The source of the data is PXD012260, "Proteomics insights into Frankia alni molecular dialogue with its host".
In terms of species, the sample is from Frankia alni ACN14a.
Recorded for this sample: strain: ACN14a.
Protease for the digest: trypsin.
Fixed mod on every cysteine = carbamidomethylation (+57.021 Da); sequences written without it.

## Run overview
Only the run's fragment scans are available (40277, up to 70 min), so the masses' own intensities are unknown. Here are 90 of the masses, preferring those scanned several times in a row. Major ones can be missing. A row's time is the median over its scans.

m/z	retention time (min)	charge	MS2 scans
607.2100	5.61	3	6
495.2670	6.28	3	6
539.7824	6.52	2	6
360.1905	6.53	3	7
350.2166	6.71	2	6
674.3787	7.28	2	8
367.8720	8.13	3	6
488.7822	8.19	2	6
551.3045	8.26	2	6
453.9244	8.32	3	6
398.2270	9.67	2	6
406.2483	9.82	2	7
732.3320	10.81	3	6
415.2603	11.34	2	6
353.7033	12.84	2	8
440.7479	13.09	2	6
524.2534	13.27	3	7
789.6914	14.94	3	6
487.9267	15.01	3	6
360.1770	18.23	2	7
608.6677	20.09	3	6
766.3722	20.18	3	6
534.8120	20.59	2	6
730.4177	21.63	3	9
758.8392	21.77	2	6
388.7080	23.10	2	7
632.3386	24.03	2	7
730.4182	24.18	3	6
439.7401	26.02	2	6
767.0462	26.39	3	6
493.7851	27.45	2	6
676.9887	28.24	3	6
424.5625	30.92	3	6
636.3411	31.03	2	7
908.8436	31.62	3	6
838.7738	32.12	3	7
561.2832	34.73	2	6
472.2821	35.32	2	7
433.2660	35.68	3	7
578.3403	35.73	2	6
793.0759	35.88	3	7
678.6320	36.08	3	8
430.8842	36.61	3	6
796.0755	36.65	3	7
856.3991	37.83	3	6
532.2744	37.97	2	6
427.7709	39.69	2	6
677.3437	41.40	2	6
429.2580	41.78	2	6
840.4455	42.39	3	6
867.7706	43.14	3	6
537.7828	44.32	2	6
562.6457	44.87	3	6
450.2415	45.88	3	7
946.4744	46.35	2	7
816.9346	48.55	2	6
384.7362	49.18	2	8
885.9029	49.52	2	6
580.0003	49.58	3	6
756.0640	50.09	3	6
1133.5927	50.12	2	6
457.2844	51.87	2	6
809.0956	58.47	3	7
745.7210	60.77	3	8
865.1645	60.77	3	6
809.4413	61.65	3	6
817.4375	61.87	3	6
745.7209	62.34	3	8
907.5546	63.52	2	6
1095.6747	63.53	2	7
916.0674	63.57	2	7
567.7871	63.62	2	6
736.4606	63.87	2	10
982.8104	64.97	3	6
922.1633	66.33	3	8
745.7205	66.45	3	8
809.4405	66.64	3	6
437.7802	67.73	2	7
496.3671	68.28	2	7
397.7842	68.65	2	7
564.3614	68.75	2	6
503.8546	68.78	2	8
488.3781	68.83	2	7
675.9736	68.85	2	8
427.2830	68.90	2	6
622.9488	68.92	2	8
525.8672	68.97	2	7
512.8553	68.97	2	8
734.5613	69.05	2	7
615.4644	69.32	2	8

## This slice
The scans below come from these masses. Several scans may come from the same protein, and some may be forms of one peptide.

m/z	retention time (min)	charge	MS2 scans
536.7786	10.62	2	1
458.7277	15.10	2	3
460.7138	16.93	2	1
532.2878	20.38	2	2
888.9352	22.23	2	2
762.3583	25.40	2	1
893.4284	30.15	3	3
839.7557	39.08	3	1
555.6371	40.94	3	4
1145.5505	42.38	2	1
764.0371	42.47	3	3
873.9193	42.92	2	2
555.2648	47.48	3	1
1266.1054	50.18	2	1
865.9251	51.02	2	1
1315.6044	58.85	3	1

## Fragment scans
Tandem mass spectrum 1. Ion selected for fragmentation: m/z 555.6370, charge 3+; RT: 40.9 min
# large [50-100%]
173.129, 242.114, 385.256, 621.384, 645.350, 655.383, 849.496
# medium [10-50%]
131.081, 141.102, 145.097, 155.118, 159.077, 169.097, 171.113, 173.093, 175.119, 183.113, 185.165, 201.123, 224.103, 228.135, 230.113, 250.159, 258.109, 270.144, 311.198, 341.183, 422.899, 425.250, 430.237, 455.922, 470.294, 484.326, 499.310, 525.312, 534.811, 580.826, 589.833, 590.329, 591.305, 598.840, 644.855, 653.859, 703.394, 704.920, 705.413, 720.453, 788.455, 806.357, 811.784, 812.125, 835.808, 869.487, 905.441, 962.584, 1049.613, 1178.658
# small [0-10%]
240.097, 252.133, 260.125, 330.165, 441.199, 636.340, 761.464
Proposed peptide: ASTVQESIEVHVPIR (very strong)
Ions assigned:
175.119  y1
385.256  y3
484.326  y4
621.384  y5
311.198  y5^2
720.453  y6
849.496  y7
425.250  y7^2
962.584  y8
1049.613  y9
525.312  y9^2
1178.658  y10
589.833  y10^2
653.859  y11^2
703.394  y12^2
159.077  b2
260.125  b3
580.826  y10-18^2
644.855  y11-18^2
645.350  y11-17^2
242.114  b3-18
341.183  b4-18
131.081  a2
173.129  int TV-28
183.113  int TV-18
201.123  int TV
228.135  int VQ
230.113  int QE-28
240.097  int QE-18
258.109  int QE
330.165  int ESI
590.329  y10^2 iso1

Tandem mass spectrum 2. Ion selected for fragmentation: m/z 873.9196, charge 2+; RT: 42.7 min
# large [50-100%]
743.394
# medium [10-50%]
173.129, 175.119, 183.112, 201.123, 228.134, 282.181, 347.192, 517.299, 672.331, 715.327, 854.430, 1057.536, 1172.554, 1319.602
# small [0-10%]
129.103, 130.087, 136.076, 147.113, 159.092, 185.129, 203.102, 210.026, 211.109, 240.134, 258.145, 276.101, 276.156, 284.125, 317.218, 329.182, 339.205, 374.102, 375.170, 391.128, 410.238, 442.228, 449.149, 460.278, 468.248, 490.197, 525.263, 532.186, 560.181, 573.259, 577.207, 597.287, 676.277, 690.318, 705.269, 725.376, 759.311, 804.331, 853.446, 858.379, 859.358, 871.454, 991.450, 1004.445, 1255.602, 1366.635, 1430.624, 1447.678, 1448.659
Proposed peptide: VTVQM[Oxidation]DWQPEGLAEK (very strong)
Ions assigned:
147.113  y1
276.156  y2
347.192  y3
460.278  y4
517.299  y5
743.394  y7
871.454  y8
1057.536  y9
1172.554  y10
1319.602  y11
1447.678  y12
201.123  b2
690.318  b6
1004.445  b8
129.103  y1-18
130.087  y1-17
258.145  y2-18
329.182  y3-18
725.376  y7-18
853.446  y8-18
854.430  y8-17
1255.602  y11-64
1430.624  y12-17
715.327  y12-18^2
183.112  b2-18
282.181  b3-18
410.238  b4-18
858.379  b7-18
859.358  b7-17
173.129  a2
185.129  int LA
228.134  int VQ
276.101  int QM[Oxidation]
284.125  int PEG
375.170  int VQM[Oxidation]
391.128  int QM[Oxidation]D
449.149  int M[Oxidation]DW
468.248  int PEGLA
490.197  int VQM[Oxidation]D
577.207  int QM[Oxidation]DW
597.287  int PEGLAE
159.092  W immonium

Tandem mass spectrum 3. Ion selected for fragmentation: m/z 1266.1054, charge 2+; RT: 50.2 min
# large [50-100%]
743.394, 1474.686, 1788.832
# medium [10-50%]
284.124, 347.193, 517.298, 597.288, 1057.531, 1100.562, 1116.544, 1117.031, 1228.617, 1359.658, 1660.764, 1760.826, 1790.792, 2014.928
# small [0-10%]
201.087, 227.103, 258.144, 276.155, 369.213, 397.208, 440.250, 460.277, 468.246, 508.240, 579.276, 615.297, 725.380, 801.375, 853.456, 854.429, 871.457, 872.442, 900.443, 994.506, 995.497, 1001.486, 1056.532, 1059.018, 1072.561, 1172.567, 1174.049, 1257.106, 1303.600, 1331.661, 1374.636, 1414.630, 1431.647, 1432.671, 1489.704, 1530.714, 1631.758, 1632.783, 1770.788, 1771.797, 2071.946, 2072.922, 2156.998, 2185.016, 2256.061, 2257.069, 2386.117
Against scan 2, the neutral mass is about 784.37 Da heavier. Recurring here: scan 2's y2, y3, y4, y5, y7, y8, y9 and y10. Moved by the same mass: that scan's b6 to 1474.686 (b13 here), b8 to 1788.832 (b15 here).
Proposed peptide: LADDETRVTVQMDWQPEGLAEK (very strong)
Ions assigned:
276.155  y2
347.193  y3
460.277  y4
517.298  y5
743.394  y7
871.457  y8
1057.531  y9
1172.567  y10
1303.600  y11
1431.647  y12
1530.714  y13
994.506  y17^2
1059.018  y18^2
1116.544  y19^2
1174.049  y20^2
801.375  b7
900.443  b8
1001.486  b9
1100.562  b10
1228.617  b11
1359.658  b12
1474.686  b13
1660.764  b14
1788.832  b15
2014.928  b17
2071.946  b18
2185.016  b19
2256.061  b20
258.144  y2-18
725.380  y7-18
854.429  y8-17
1414.630  y12-17
1771.797  b15-17
872.442  a8
1072.561  a10
1331.661  a12
1760.826  a15
1257.106  precursor-18^2
201.087  int AE
227.103  int PE
284.124  int PEG
397.208  int PEGL
468.246  int PEGLA
597.288  int PEGLAE
2257.069  b20 iso1

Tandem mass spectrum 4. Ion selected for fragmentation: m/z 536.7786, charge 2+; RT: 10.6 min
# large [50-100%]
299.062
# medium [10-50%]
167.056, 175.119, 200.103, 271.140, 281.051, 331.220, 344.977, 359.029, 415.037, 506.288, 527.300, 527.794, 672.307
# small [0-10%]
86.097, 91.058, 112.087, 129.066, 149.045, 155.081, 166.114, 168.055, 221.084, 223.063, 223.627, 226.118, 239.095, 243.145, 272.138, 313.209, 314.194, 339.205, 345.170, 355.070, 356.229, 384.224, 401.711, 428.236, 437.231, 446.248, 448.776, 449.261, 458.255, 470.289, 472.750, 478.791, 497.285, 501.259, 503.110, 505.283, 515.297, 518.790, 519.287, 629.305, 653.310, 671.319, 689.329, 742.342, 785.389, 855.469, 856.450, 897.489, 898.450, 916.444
Proposed peptide: AGAALGADDRR (very strong)
Ions assigned:
175.119  y1
331.220  y2
446.248  y3
689.329  y6
345.170  y6^2
401.711  y7^2
437.231  y8^2
472.750  y9^2
501.259  y10^2
129.066  b2
200.103  b3
271.140  b4
384.224  b5
742.342  b9
313.209  y2-18
314.194  y2-17
428.236  y3-18
671.319  y6-18
672.307  y6-17
785.389  y7-17
243.145  a4
356.229  a5
86.097  L/I immonium
112.087  R-17 immonium

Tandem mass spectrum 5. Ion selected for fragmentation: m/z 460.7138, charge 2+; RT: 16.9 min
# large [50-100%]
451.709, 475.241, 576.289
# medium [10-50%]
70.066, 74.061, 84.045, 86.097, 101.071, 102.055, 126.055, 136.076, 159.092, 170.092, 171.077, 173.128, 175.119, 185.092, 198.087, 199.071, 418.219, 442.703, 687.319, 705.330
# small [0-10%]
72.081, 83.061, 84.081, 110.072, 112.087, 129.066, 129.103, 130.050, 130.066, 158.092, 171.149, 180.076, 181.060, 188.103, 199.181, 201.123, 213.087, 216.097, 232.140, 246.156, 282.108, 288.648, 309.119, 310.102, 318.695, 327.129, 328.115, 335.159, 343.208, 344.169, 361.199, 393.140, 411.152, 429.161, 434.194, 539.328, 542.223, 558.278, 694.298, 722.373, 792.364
Proposed peptide: QSETGGWR (very strong)
Ions assigned:
175.119  y1
361.199  y2
418.219  y3
475.241  y4
576.289  y5
288.648  y5^2
705.330  y6
792.364  y7
216.097  b2
158.092  y1-17
344.169  y2-17
558.278  y5-18
687.319  y6-18
198.087  b2-18
199.071  b2-17
327.129  b3-18
328.115  b3-17
429.161  b4-17
542.223  b6-18
101.071  a1
188.103  a2
451.709  precursor-18^2
74.061  T immonium
84.045  E-18 immonium
102.055  E immonium
112.087  R-17 immonium
159.092  W immonium

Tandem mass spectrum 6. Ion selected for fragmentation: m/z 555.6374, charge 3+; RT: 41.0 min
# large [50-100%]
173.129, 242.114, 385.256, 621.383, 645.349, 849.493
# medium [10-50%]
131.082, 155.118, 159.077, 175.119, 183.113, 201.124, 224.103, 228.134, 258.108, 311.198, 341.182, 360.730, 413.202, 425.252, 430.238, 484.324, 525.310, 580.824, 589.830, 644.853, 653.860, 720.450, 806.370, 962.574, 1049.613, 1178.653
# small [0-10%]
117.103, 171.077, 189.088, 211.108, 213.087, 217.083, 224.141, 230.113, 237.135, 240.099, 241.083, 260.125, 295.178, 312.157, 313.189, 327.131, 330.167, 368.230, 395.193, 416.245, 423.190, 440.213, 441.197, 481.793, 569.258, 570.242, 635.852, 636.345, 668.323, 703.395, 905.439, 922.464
Same precursor as scan 1 and at about the same time. Recurring here: scan 1's y7^2, y8, y9, y9^2, y10, y10^2, y11^2 and y12^2.
Proposed peptide: ASTVQESIEVHVPIR (very strong)
Ions assigned:
175.119  y1
385.256  y3
484.324  y4
621.383  y5
311.198  y5^2
720.450  y6
360.730  y6^2
849.493  y7
425.252  y7^2
962.574  y8
481.793  y8^2
1049.613  y9
525.310  y9^2
1178.653  y10
589.830  y10^2
653.860  y11^2
703.395  y12^2
159.077  b2
260.125  b3
368.230  y3-17
416.245  y7-18^2
580.824  y10-18^2
644.853  y11-18^2
645.349  y11-17^2
242.114  b3-18
341.182  b4-18
131.082  a2
171.077  int ST-18
173.129  int TV-28
183.113  int TV-18
189.088  int ST
201.124  int TV
217.083  int ES
228.134  int VQ
230.113  int QE-28
237.135  int VH
240.099  int QE-18
258.108  int QE
312.157  int ESI-18
330.167  int ESI

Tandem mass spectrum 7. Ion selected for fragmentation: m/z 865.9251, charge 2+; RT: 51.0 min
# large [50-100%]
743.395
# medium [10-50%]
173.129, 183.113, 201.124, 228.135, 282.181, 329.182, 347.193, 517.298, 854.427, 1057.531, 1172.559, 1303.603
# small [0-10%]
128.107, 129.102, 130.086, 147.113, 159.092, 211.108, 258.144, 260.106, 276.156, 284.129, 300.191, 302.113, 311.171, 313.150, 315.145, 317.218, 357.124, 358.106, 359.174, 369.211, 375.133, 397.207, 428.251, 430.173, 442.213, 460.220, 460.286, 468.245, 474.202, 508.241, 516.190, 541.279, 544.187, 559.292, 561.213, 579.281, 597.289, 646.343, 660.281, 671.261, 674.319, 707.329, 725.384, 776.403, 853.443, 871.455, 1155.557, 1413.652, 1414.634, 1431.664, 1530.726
Relative to scan 2, this peptide measures about 15.99 Da lighter. Shared peaks include scan 2's y1, y2, y3, y5, y7, y8, y9 and y10. Shifted by that mass: that scan's b6 to 674.319, y11 to 1303.603, y12 to 1431.664.
Proposed peptide: VTVQMDWQPEGLAEK (very strong)
Ions assigned:
147.113  y1
276.156  y2
347.193  y3
517.298  y5
646.343  y6
743.395  y7
871.455  y8
1057.531  y9
1172.559  y10
1303.603  y11
1431.664  y12
1530.726  y13
201.124  b2
300.191  b3
428.251  b4
559.292  b5
674.319  b6
129.102  y1-18
130.086  y1-17
258.144  y2-18
329.182  y3-18
725.384  y7-18
853.443  y8-18
854.427  y8-17
1413.652  y12-18
1414.634  y12-17
707.329  y12-18^2
183.113  b2-18
282.181  b3-18
541.279  b5-18
173.129  a2
228.135  int VQ
260.106  int QM
302.113  int DW
315.145  int WQ
359.174  int VQM
375.133  int QMD
397.207  int PEGL
430.173  int DWQ
460.220  int TVQM
468.245  int PEGLA
474.202  int VQMD
561.213  int QMDW
597.289  int PEGLAE
159.092  W immonium

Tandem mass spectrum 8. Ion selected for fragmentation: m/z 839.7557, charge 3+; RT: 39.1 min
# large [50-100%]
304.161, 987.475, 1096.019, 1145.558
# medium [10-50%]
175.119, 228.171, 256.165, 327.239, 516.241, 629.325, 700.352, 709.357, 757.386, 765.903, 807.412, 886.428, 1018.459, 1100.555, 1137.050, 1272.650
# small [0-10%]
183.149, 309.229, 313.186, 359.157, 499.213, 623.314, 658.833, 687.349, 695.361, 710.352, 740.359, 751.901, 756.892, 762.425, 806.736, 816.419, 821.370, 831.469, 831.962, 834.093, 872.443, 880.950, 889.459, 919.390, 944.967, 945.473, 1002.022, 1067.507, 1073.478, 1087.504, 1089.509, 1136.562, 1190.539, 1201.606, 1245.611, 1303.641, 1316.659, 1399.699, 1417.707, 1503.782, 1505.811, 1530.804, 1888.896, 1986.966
Proposed peptide: VKVGGQEREFDATITEQLPDER (very strong)
Ions assigned:
175.119  y1
304.161  y2
516.241  y4
629.325  y5
757.386  y6
886.428  y7
987.475  y8
1100.555  y9
1201.606  y10
1272.650  y11
1067.507  y18^2
1096.019  y19^2
1145.558  y20^2
806.736  y21^3
228.171  b2
327.239  b3
1245.611  b11
623.314  b11^2
1316.659  b12
658.833  b12^2
1417.707  b13
709.357  b13^2
1530.804  b14
765.903  b14^2
816.419  b15^2
880.950  b16^2
944.967  b17^2
499.213  y4-17
740.359  y6-17
1087.504  y19-17^2
309.229  b3-18
1399.699  b13-18
700.352  b13-18^2
756.892  b14-18^2
807.412  b15-18^2
359.157  int TEQ
945.473  b17^2 iso1

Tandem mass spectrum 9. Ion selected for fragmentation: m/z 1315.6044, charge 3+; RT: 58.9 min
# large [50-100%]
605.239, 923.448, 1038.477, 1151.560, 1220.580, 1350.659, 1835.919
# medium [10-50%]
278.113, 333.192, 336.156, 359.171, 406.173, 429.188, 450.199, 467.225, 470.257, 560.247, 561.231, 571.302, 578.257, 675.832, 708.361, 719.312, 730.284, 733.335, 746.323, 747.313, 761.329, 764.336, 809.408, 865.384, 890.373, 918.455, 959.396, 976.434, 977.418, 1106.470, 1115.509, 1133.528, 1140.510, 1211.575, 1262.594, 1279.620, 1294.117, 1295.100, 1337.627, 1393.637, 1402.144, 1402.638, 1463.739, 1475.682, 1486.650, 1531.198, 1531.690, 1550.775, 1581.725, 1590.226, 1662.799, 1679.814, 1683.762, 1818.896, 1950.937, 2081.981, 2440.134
Proposed peptide: TAYNQWTQFESFPNFMDGVESIAQLDNTHTHWK picked at isotope +2 (very strong)
Ions assigned:
333.192  y2
470.257  y3
571.302  y4
708.361  y5
809.408  y6
923.448  y7
1038.477  y8
1151.560  y9
1279.620  y10
1350.659  y11
675.832  y11^2
1463.739  y12
1550.775  y13
1679.814  y14
1835.919  y16
918.455  y16^2
1950.937  y17
2081.981  y18
2440.134  y21
1220.580  y21^2
1294.117  y22^2
1337.627  y23^2
1402.144  y24^2
1475.682  y25^2
1590.226  y27^2
336.156  b3
450.199  b4
578.257  b5
764.336  b6
865.384  b7
1140.510  b9
1262.594  y10-17
1662.799  y14-17
1818.896  y16-17
1211.575  y21-18^2
1393.637  y24-17^2
1531.198  y26-17^2
1581.725  y27-17^2
560.247  b5-18
561.231  b5-17
746.323  b6-18
747.313  b6-17
278.113  int YN
359.171  int FPN
406.173  int YNQ
429.188  int NQW
605.239  int PNFMD
1402.638  y24^2 iso1
1531.690  y26-17^2 iso1

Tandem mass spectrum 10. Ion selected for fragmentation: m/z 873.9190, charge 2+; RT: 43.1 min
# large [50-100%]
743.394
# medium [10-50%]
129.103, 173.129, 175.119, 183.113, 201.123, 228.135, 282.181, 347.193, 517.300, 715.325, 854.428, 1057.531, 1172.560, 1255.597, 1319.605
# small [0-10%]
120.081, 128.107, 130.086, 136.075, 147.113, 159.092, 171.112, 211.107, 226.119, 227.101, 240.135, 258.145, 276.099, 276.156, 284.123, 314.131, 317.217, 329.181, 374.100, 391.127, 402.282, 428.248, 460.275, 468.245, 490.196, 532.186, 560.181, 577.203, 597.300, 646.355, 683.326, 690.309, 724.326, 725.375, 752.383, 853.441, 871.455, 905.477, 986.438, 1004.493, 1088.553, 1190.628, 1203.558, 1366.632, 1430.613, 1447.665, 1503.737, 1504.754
Same precursor as scan 2 and at about the same time. Recurring here: scan 2's y4, y5, y7, y8, y9, y10, y11 and y12.
Proposed peptide: VTVQM[Oxidation]DWQPEGLAEK (very strong)
Ions assigned:
147.113  y1
276.156  y2
347.193  y3
460.275  y4
517.300  y5
743.394  y7
871.455  y8
1057.531  y9
1172.560  y10
1319.605  y11
1447.665  y12
724.326  y12^2
201.123  b2
428.248  b4
690.309  b6
129.103  y1-18
130.086  y1-17
258.145  y2-18
329.181  y3-18
725.375  y7-18
853.441  y8-18
854.428  y8-17
1255.597  y11-64
1430.613  y12-17
715.325  y12-18^2
183.113  b2-18
282.181  b3-18
986.438  b8-18
173.129  a2
171.112  int GL
226.119  int QP
227.101  int PE
228.135  int VQ
276.099  int QM[Oxidation]
284.123  int PEG
391.127  int QM[Oxidation]D
468.245  int PEGLA
490.196  int VQM[Oxidation]D
159.092  W immonium

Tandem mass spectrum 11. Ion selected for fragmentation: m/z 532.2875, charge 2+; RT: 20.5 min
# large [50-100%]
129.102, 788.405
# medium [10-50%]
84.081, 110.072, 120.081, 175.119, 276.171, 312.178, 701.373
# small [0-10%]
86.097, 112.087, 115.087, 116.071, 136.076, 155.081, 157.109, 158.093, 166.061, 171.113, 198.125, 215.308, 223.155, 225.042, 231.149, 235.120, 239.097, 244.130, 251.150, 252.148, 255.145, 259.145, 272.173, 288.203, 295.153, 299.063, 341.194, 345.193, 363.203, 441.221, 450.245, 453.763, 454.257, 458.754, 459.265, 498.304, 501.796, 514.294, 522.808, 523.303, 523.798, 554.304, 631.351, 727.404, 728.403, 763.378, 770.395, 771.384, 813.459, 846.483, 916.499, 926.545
Proposed peptide: FKSFIEHR (very strong)
Ions assigned:
175.119  y1
312.178  y2
441.221  y3
554.304  y4
701.373  y5
788.405  y6
916.499  y7
458.754  y7^2
276.171  b2
363.203  b3
157.109  y1-18
158.093  y1-17
295.153  y2-17
770.395  y6-18
771.384  y6-17
450.245  y7-17^2
259.145  b2-17
345.193  b3-18
84.081  K-17 immonium
86.097  L/I immonium
110.072  H immonium
112.087  R-17 immonium
120.081  F immonium

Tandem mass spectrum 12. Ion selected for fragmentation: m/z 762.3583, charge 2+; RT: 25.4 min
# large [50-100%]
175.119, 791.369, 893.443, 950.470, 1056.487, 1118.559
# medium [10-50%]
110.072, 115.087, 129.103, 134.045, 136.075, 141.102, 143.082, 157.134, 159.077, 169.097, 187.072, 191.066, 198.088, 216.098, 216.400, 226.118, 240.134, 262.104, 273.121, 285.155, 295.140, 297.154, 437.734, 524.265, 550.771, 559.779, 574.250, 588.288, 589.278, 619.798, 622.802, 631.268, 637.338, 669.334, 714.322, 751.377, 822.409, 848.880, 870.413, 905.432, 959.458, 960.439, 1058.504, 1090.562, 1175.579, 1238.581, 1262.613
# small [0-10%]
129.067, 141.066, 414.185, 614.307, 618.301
Proposed peptide: GEVPRPDAAGPAGSAGD (very strong)
Ions assigned:
134.045  y1
191.066  y2
262.104  y3
574.250  y7
631.268  y8
1238.581  y14
619.798  y14^2
669.334  y15^2
187.072  b2
751.377  b7
822.409  b8
893.443  b9
950.470  b10
524.265  b11^2
1118.559  b12
559.779  b12^2
1175.579  b13
588.288  b13^2
1262.613  b14
550.771  b12-18^2
622.802  b14-18^2
159.077  a2
1090.562  a12
115.087  int AA-28
129.067  int AG
141.102  int PA-28
143.082  int AA
169.097  int PA
198.088  int AGS-18
216.098  int AGS
226.118  int AGP
273.121  int GSAG
297.154  int AAGP

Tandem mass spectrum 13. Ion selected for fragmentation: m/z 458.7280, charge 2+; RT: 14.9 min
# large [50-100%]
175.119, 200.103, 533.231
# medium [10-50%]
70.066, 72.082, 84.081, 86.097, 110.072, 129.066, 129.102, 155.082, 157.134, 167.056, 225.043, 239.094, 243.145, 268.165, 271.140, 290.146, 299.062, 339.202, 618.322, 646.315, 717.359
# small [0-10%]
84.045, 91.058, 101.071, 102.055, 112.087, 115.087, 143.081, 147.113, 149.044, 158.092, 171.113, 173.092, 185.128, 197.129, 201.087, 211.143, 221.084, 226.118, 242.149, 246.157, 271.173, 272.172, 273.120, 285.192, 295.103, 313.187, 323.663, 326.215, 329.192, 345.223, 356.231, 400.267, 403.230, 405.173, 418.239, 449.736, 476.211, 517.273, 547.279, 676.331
Compared with scan 4, this peptide measures about 156.10 Da lighter. Shared peaks include that scan's b2, b3, b4 and y1. Shifted by that mass, divided by the ion's charge: scan 4's y3 to 290.146 (y2 here), y6 to 533.231 (y5 here), y7^2 to 323.663 (y6^2 here).
Proposed peptide: AGAALGADDR (very strong)
Ions assigned:
175.119  y1
290.146  y2
405.173  y3
476.211  y4
533.231  y5
646.315  y6
323.663  y6^2
717.359  y7
129.066  b2
200.103  b3
271.140  b4
158.092  y1-17
273.120  y2-17
101.071  a2
243.145  a4
115.087  int AA-28
143.081  int AA
157.134  int AL-28
171.113  int LG
185.128  int AL
242.149  int ALG
313.187  int GAAL
86.097  L/I immonium
112.087  R-17 immonium

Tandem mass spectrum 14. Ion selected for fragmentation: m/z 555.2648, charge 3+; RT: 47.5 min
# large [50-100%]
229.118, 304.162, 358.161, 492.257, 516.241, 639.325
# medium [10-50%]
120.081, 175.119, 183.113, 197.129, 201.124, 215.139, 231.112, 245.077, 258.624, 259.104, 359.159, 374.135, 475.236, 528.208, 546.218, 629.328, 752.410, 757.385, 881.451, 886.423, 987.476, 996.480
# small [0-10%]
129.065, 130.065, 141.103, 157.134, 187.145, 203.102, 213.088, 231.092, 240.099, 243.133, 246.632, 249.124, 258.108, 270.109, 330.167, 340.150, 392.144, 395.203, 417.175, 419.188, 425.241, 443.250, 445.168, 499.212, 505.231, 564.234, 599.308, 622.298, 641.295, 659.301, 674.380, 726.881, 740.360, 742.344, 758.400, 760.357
Against scan 8, this peptide measures about 853.47 Da lighter. Recurring here: that scan's y1, y2, y4, y5, y6, y7 and y8. Shifted by that mass: scan 8's b11 to 392.144 (b3 here), b13 to 564.234 (b5 here), y11 to 419.188 (y3 here).
Proposed peptide: EFDATITEQLPDER (very strong)
Ions assigned:
175.119  y1
304.162  y2
419.188  y3
516.241  y4
258.624  y4^2
629.328  y5
757.385  y6
886.423  y7
987.476  y8
392.144  b3
564.234  b5
499.212  y4-17
740.360  y6-17
374.135  b3-18
445.168  b4-18
546.218  b5-18
659.301  b6-18
760.357  b7-18
249.124  a2
359.159  int TEQ
120.081  F immonium

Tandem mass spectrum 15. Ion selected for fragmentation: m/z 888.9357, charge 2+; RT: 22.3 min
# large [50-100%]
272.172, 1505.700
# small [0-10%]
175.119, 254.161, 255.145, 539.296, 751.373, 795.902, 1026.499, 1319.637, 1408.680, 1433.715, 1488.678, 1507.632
Proposed peptide: GEVPRPDAAGPAGSAGDPR (strong)
Ions assigned:
175.119  y1
272.172  y2
1026.499  y12
795.902  y17^2
539.296  b5
751.373  b7
1505.700  b17
254.161  y2-18
255.145  y2-17
1488.678  b17-17

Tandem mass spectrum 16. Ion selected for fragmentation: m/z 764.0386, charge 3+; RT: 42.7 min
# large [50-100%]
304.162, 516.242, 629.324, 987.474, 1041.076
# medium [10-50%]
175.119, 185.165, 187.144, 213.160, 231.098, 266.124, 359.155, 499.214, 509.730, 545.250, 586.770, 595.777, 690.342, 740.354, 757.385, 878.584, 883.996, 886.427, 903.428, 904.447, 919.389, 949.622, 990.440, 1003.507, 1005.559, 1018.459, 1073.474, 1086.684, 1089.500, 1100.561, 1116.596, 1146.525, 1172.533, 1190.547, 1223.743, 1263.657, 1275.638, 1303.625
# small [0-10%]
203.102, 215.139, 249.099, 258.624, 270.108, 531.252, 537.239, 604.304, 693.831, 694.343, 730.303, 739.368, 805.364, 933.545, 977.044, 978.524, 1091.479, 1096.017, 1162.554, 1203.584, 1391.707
Against scan 8, the neutral mass is about 227.15 Da lighter. Recurring here: scan 8's y2, y4, y5, y6, y7, y8, y9 and y19^2. Moved by the same mass, divided by the ion's charge: that scan's b11 to 1018.459 (b9 here), b11^2 to 509.730 (b9^2 here), b12 to 1089.500 (b10 here), b12^2 to 545.250 (b10^2 here), b13 to 1190.547 (b11 here).
Proposed peptide: VGGQEREFDATITEQLPDER (very strong)
Ions assigned:
175.119  y1
304.162  y2
516.242  y4
258.624  y4^2
629.324  y5
757.385  y6
886.427  y7
987.474  y8
1100.561  y9
694.343  y12^2
1096.017  y19^2
903.428  b8
1018.459  b9
509.730  b9^2
1089.500  b10
545.250  b10^2
1190.547  b11
595.777  b11^2
1303.625  b12
499.214  y4-17
739.368  y6-18
740.354  y6-17
1172.533  b11-18
586.770  b11-18^2
693.831  b13-18^2
1162.554  a11
1275.638  a12
187.144  int TI-28
203.102  int TE-28
215.139  int TI
231.098  int TE
359.155  int TEQ

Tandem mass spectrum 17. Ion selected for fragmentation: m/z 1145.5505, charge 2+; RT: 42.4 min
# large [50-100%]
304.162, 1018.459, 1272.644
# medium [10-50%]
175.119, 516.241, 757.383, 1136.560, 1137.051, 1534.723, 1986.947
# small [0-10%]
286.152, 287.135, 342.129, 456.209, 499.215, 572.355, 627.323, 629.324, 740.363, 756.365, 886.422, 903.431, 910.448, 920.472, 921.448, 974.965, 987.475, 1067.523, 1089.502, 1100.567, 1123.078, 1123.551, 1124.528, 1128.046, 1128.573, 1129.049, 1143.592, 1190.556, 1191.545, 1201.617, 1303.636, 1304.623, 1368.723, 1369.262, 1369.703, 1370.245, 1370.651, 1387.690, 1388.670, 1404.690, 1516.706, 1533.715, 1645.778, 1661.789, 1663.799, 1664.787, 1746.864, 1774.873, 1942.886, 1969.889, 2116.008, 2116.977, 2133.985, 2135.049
Same neutral mass as scan 16, at another charge and at about the same time. Shared peaks include scan 16's y1, y2, y4, y5, y6, y7, y8 and y9.
Proposed peptide: VGGQEREFDATITEQLPDER (very strong)
Ions assigned:
175.119  y1
304.162  y2
516.241  y4
629.324  y5
757.383  y6
886.422  y7
987.475  y8
1100.567  y9
1201.617  y10
1272.644  y11
1387.690  y12
1534.723  y13
1663.799  y14
910.448  y15^2
974.965  y16^2
2133.985  y18
1067.523  y18^2
627.323  b6
756.365  b7
903.431  b8
1018.459  b9
1089.502  b10
1190.556  b11
1303.636  b12
1404.690  b13
1533.715  b14
1661.789  b15
1774.873  b16
1986.947  b18
2116.008  b19
286.152  y2-18
287.135  y2-17
499.215  y4-17
740.363  y6-17
1370.651  y12-17
1645.778  y14-18
2116.977  y18-17
1516.706  b14-17
1969.889  b18-17
1746.864  a16
1136.560  precursor-18^2
1137.051  precursor-17^2
342.129  int PDE

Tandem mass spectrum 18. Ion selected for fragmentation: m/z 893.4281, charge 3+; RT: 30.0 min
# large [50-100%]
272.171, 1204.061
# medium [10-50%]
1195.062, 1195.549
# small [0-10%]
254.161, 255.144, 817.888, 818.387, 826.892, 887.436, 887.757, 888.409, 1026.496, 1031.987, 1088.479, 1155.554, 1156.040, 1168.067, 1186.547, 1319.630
Proposed peptide: QSETGGWRGEVPRPDAAGPAGSAGDPR (weak)
Ions assigned:
272.171  y2
1026.496  y12
1088.479  b10
826.892  b15^2
1204.061  b25^2
254.161  y2-18
255.144  y2-17
817.888  b15-18^2
1195.549  b25-17^2
887.757  precursor-17^3
818.387  b15-18^2 iso1

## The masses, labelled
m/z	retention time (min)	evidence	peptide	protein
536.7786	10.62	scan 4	AGAALGADDRR	Coenzyme Q-binding protein COQ10 START domain-containing protein (Q0RAY0)
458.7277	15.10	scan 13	AGAALGADDR	Coenzyme Q-binding protein COQ10 START domain-containing protein (Q0RAY0)
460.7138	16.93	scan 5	QSETGGWR	Coenzyme Q-binding protein COQ10 START domain-containing protein (Q0RAY0)
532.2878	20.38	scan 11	FKSFIEHR	Coenzyme Q-binding protein COQ10 START domain-containing protein (Q0RAY0)
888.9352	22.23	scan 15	GEVPRPDAAGPAGSAGDPR	Coenzyme Q-binding protein COQ10 START domain-containing protein (Q0RAY0)
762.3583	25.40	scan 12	GEVPRPDAAGPAGSAGD	Coenzyme Q-binding protein COQ10 START domain-containing protein (Q0RAY0)
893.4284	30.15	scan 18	QSETGGWRGEVPRPDAAGPAGSAGDPR (uncertain)	Coenzyme Q-binding protein COQ10 START domain-containing protein (Q0RAY0), if the peptide is right
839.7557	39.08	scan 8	VKVGGQEREFDATITEQLPDER	Coenzyme Q-binding protein COQ10 START domain-containing protein (Q0RAY0)
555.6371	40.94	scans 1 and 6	ASTVQESIEVHVPIR	Coenzyme Q-binding protein COQ10 START domain-containing protein (Q0RAY0)
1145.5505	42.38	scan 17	VGGQEREFDATITEQLPDER	Coenzyme Q-binding protein COQ10 START domain-containing protein (Q0RAY0)
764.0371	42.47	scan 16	VGGQEREFDATITEQLPDER	Coenzyme Q-binding protein COQ10 START domain-containing protein (Q0RAY0)
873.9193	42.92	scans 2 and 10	VTVQM[Oxidation]DWQPEGLAEK	Coenzyme Q-binding protein COQ10 START domain-containing protein (Q0RAY0)
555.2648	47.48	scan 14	EFDATITEQLPDER	Coenzyme Q-binding protein COQ10 START domain-containing protein (Q0RAY0)
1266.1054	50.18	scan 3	LADDETRVTVQMDWQPEGLAEK	Coenzyme Q-binding protein COQ10 START domain-containing protein (Q0RAY0)
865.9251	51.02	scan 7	VTVQMDWQPEGLAEK	Coenzyme Q-binding protein COQ10 START domain-containing protein (Q0RAY0)
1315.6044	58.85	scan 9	TAYNQWTQFESFPNFMDGVESIAQLDNTHTHWK picked at isotope +2	Coenzyme Q-binding protein COQ10 START domain-containing protein (Q0RAY0)

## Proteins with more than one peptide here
- Scans 1, 2, 3, 4, 5, 6, 7, 8, 9, 10, 11, 12, 13, 14, 15, 16 and 17: 13 peptides of Coenzyme Q-binding protein COQ10 START domain-containing protein (FRAAL6787, Q0RAY0). These scans cover residues 2-71, 91-123 and 131-165 of its 256 residues. Scan 18 may belong here too.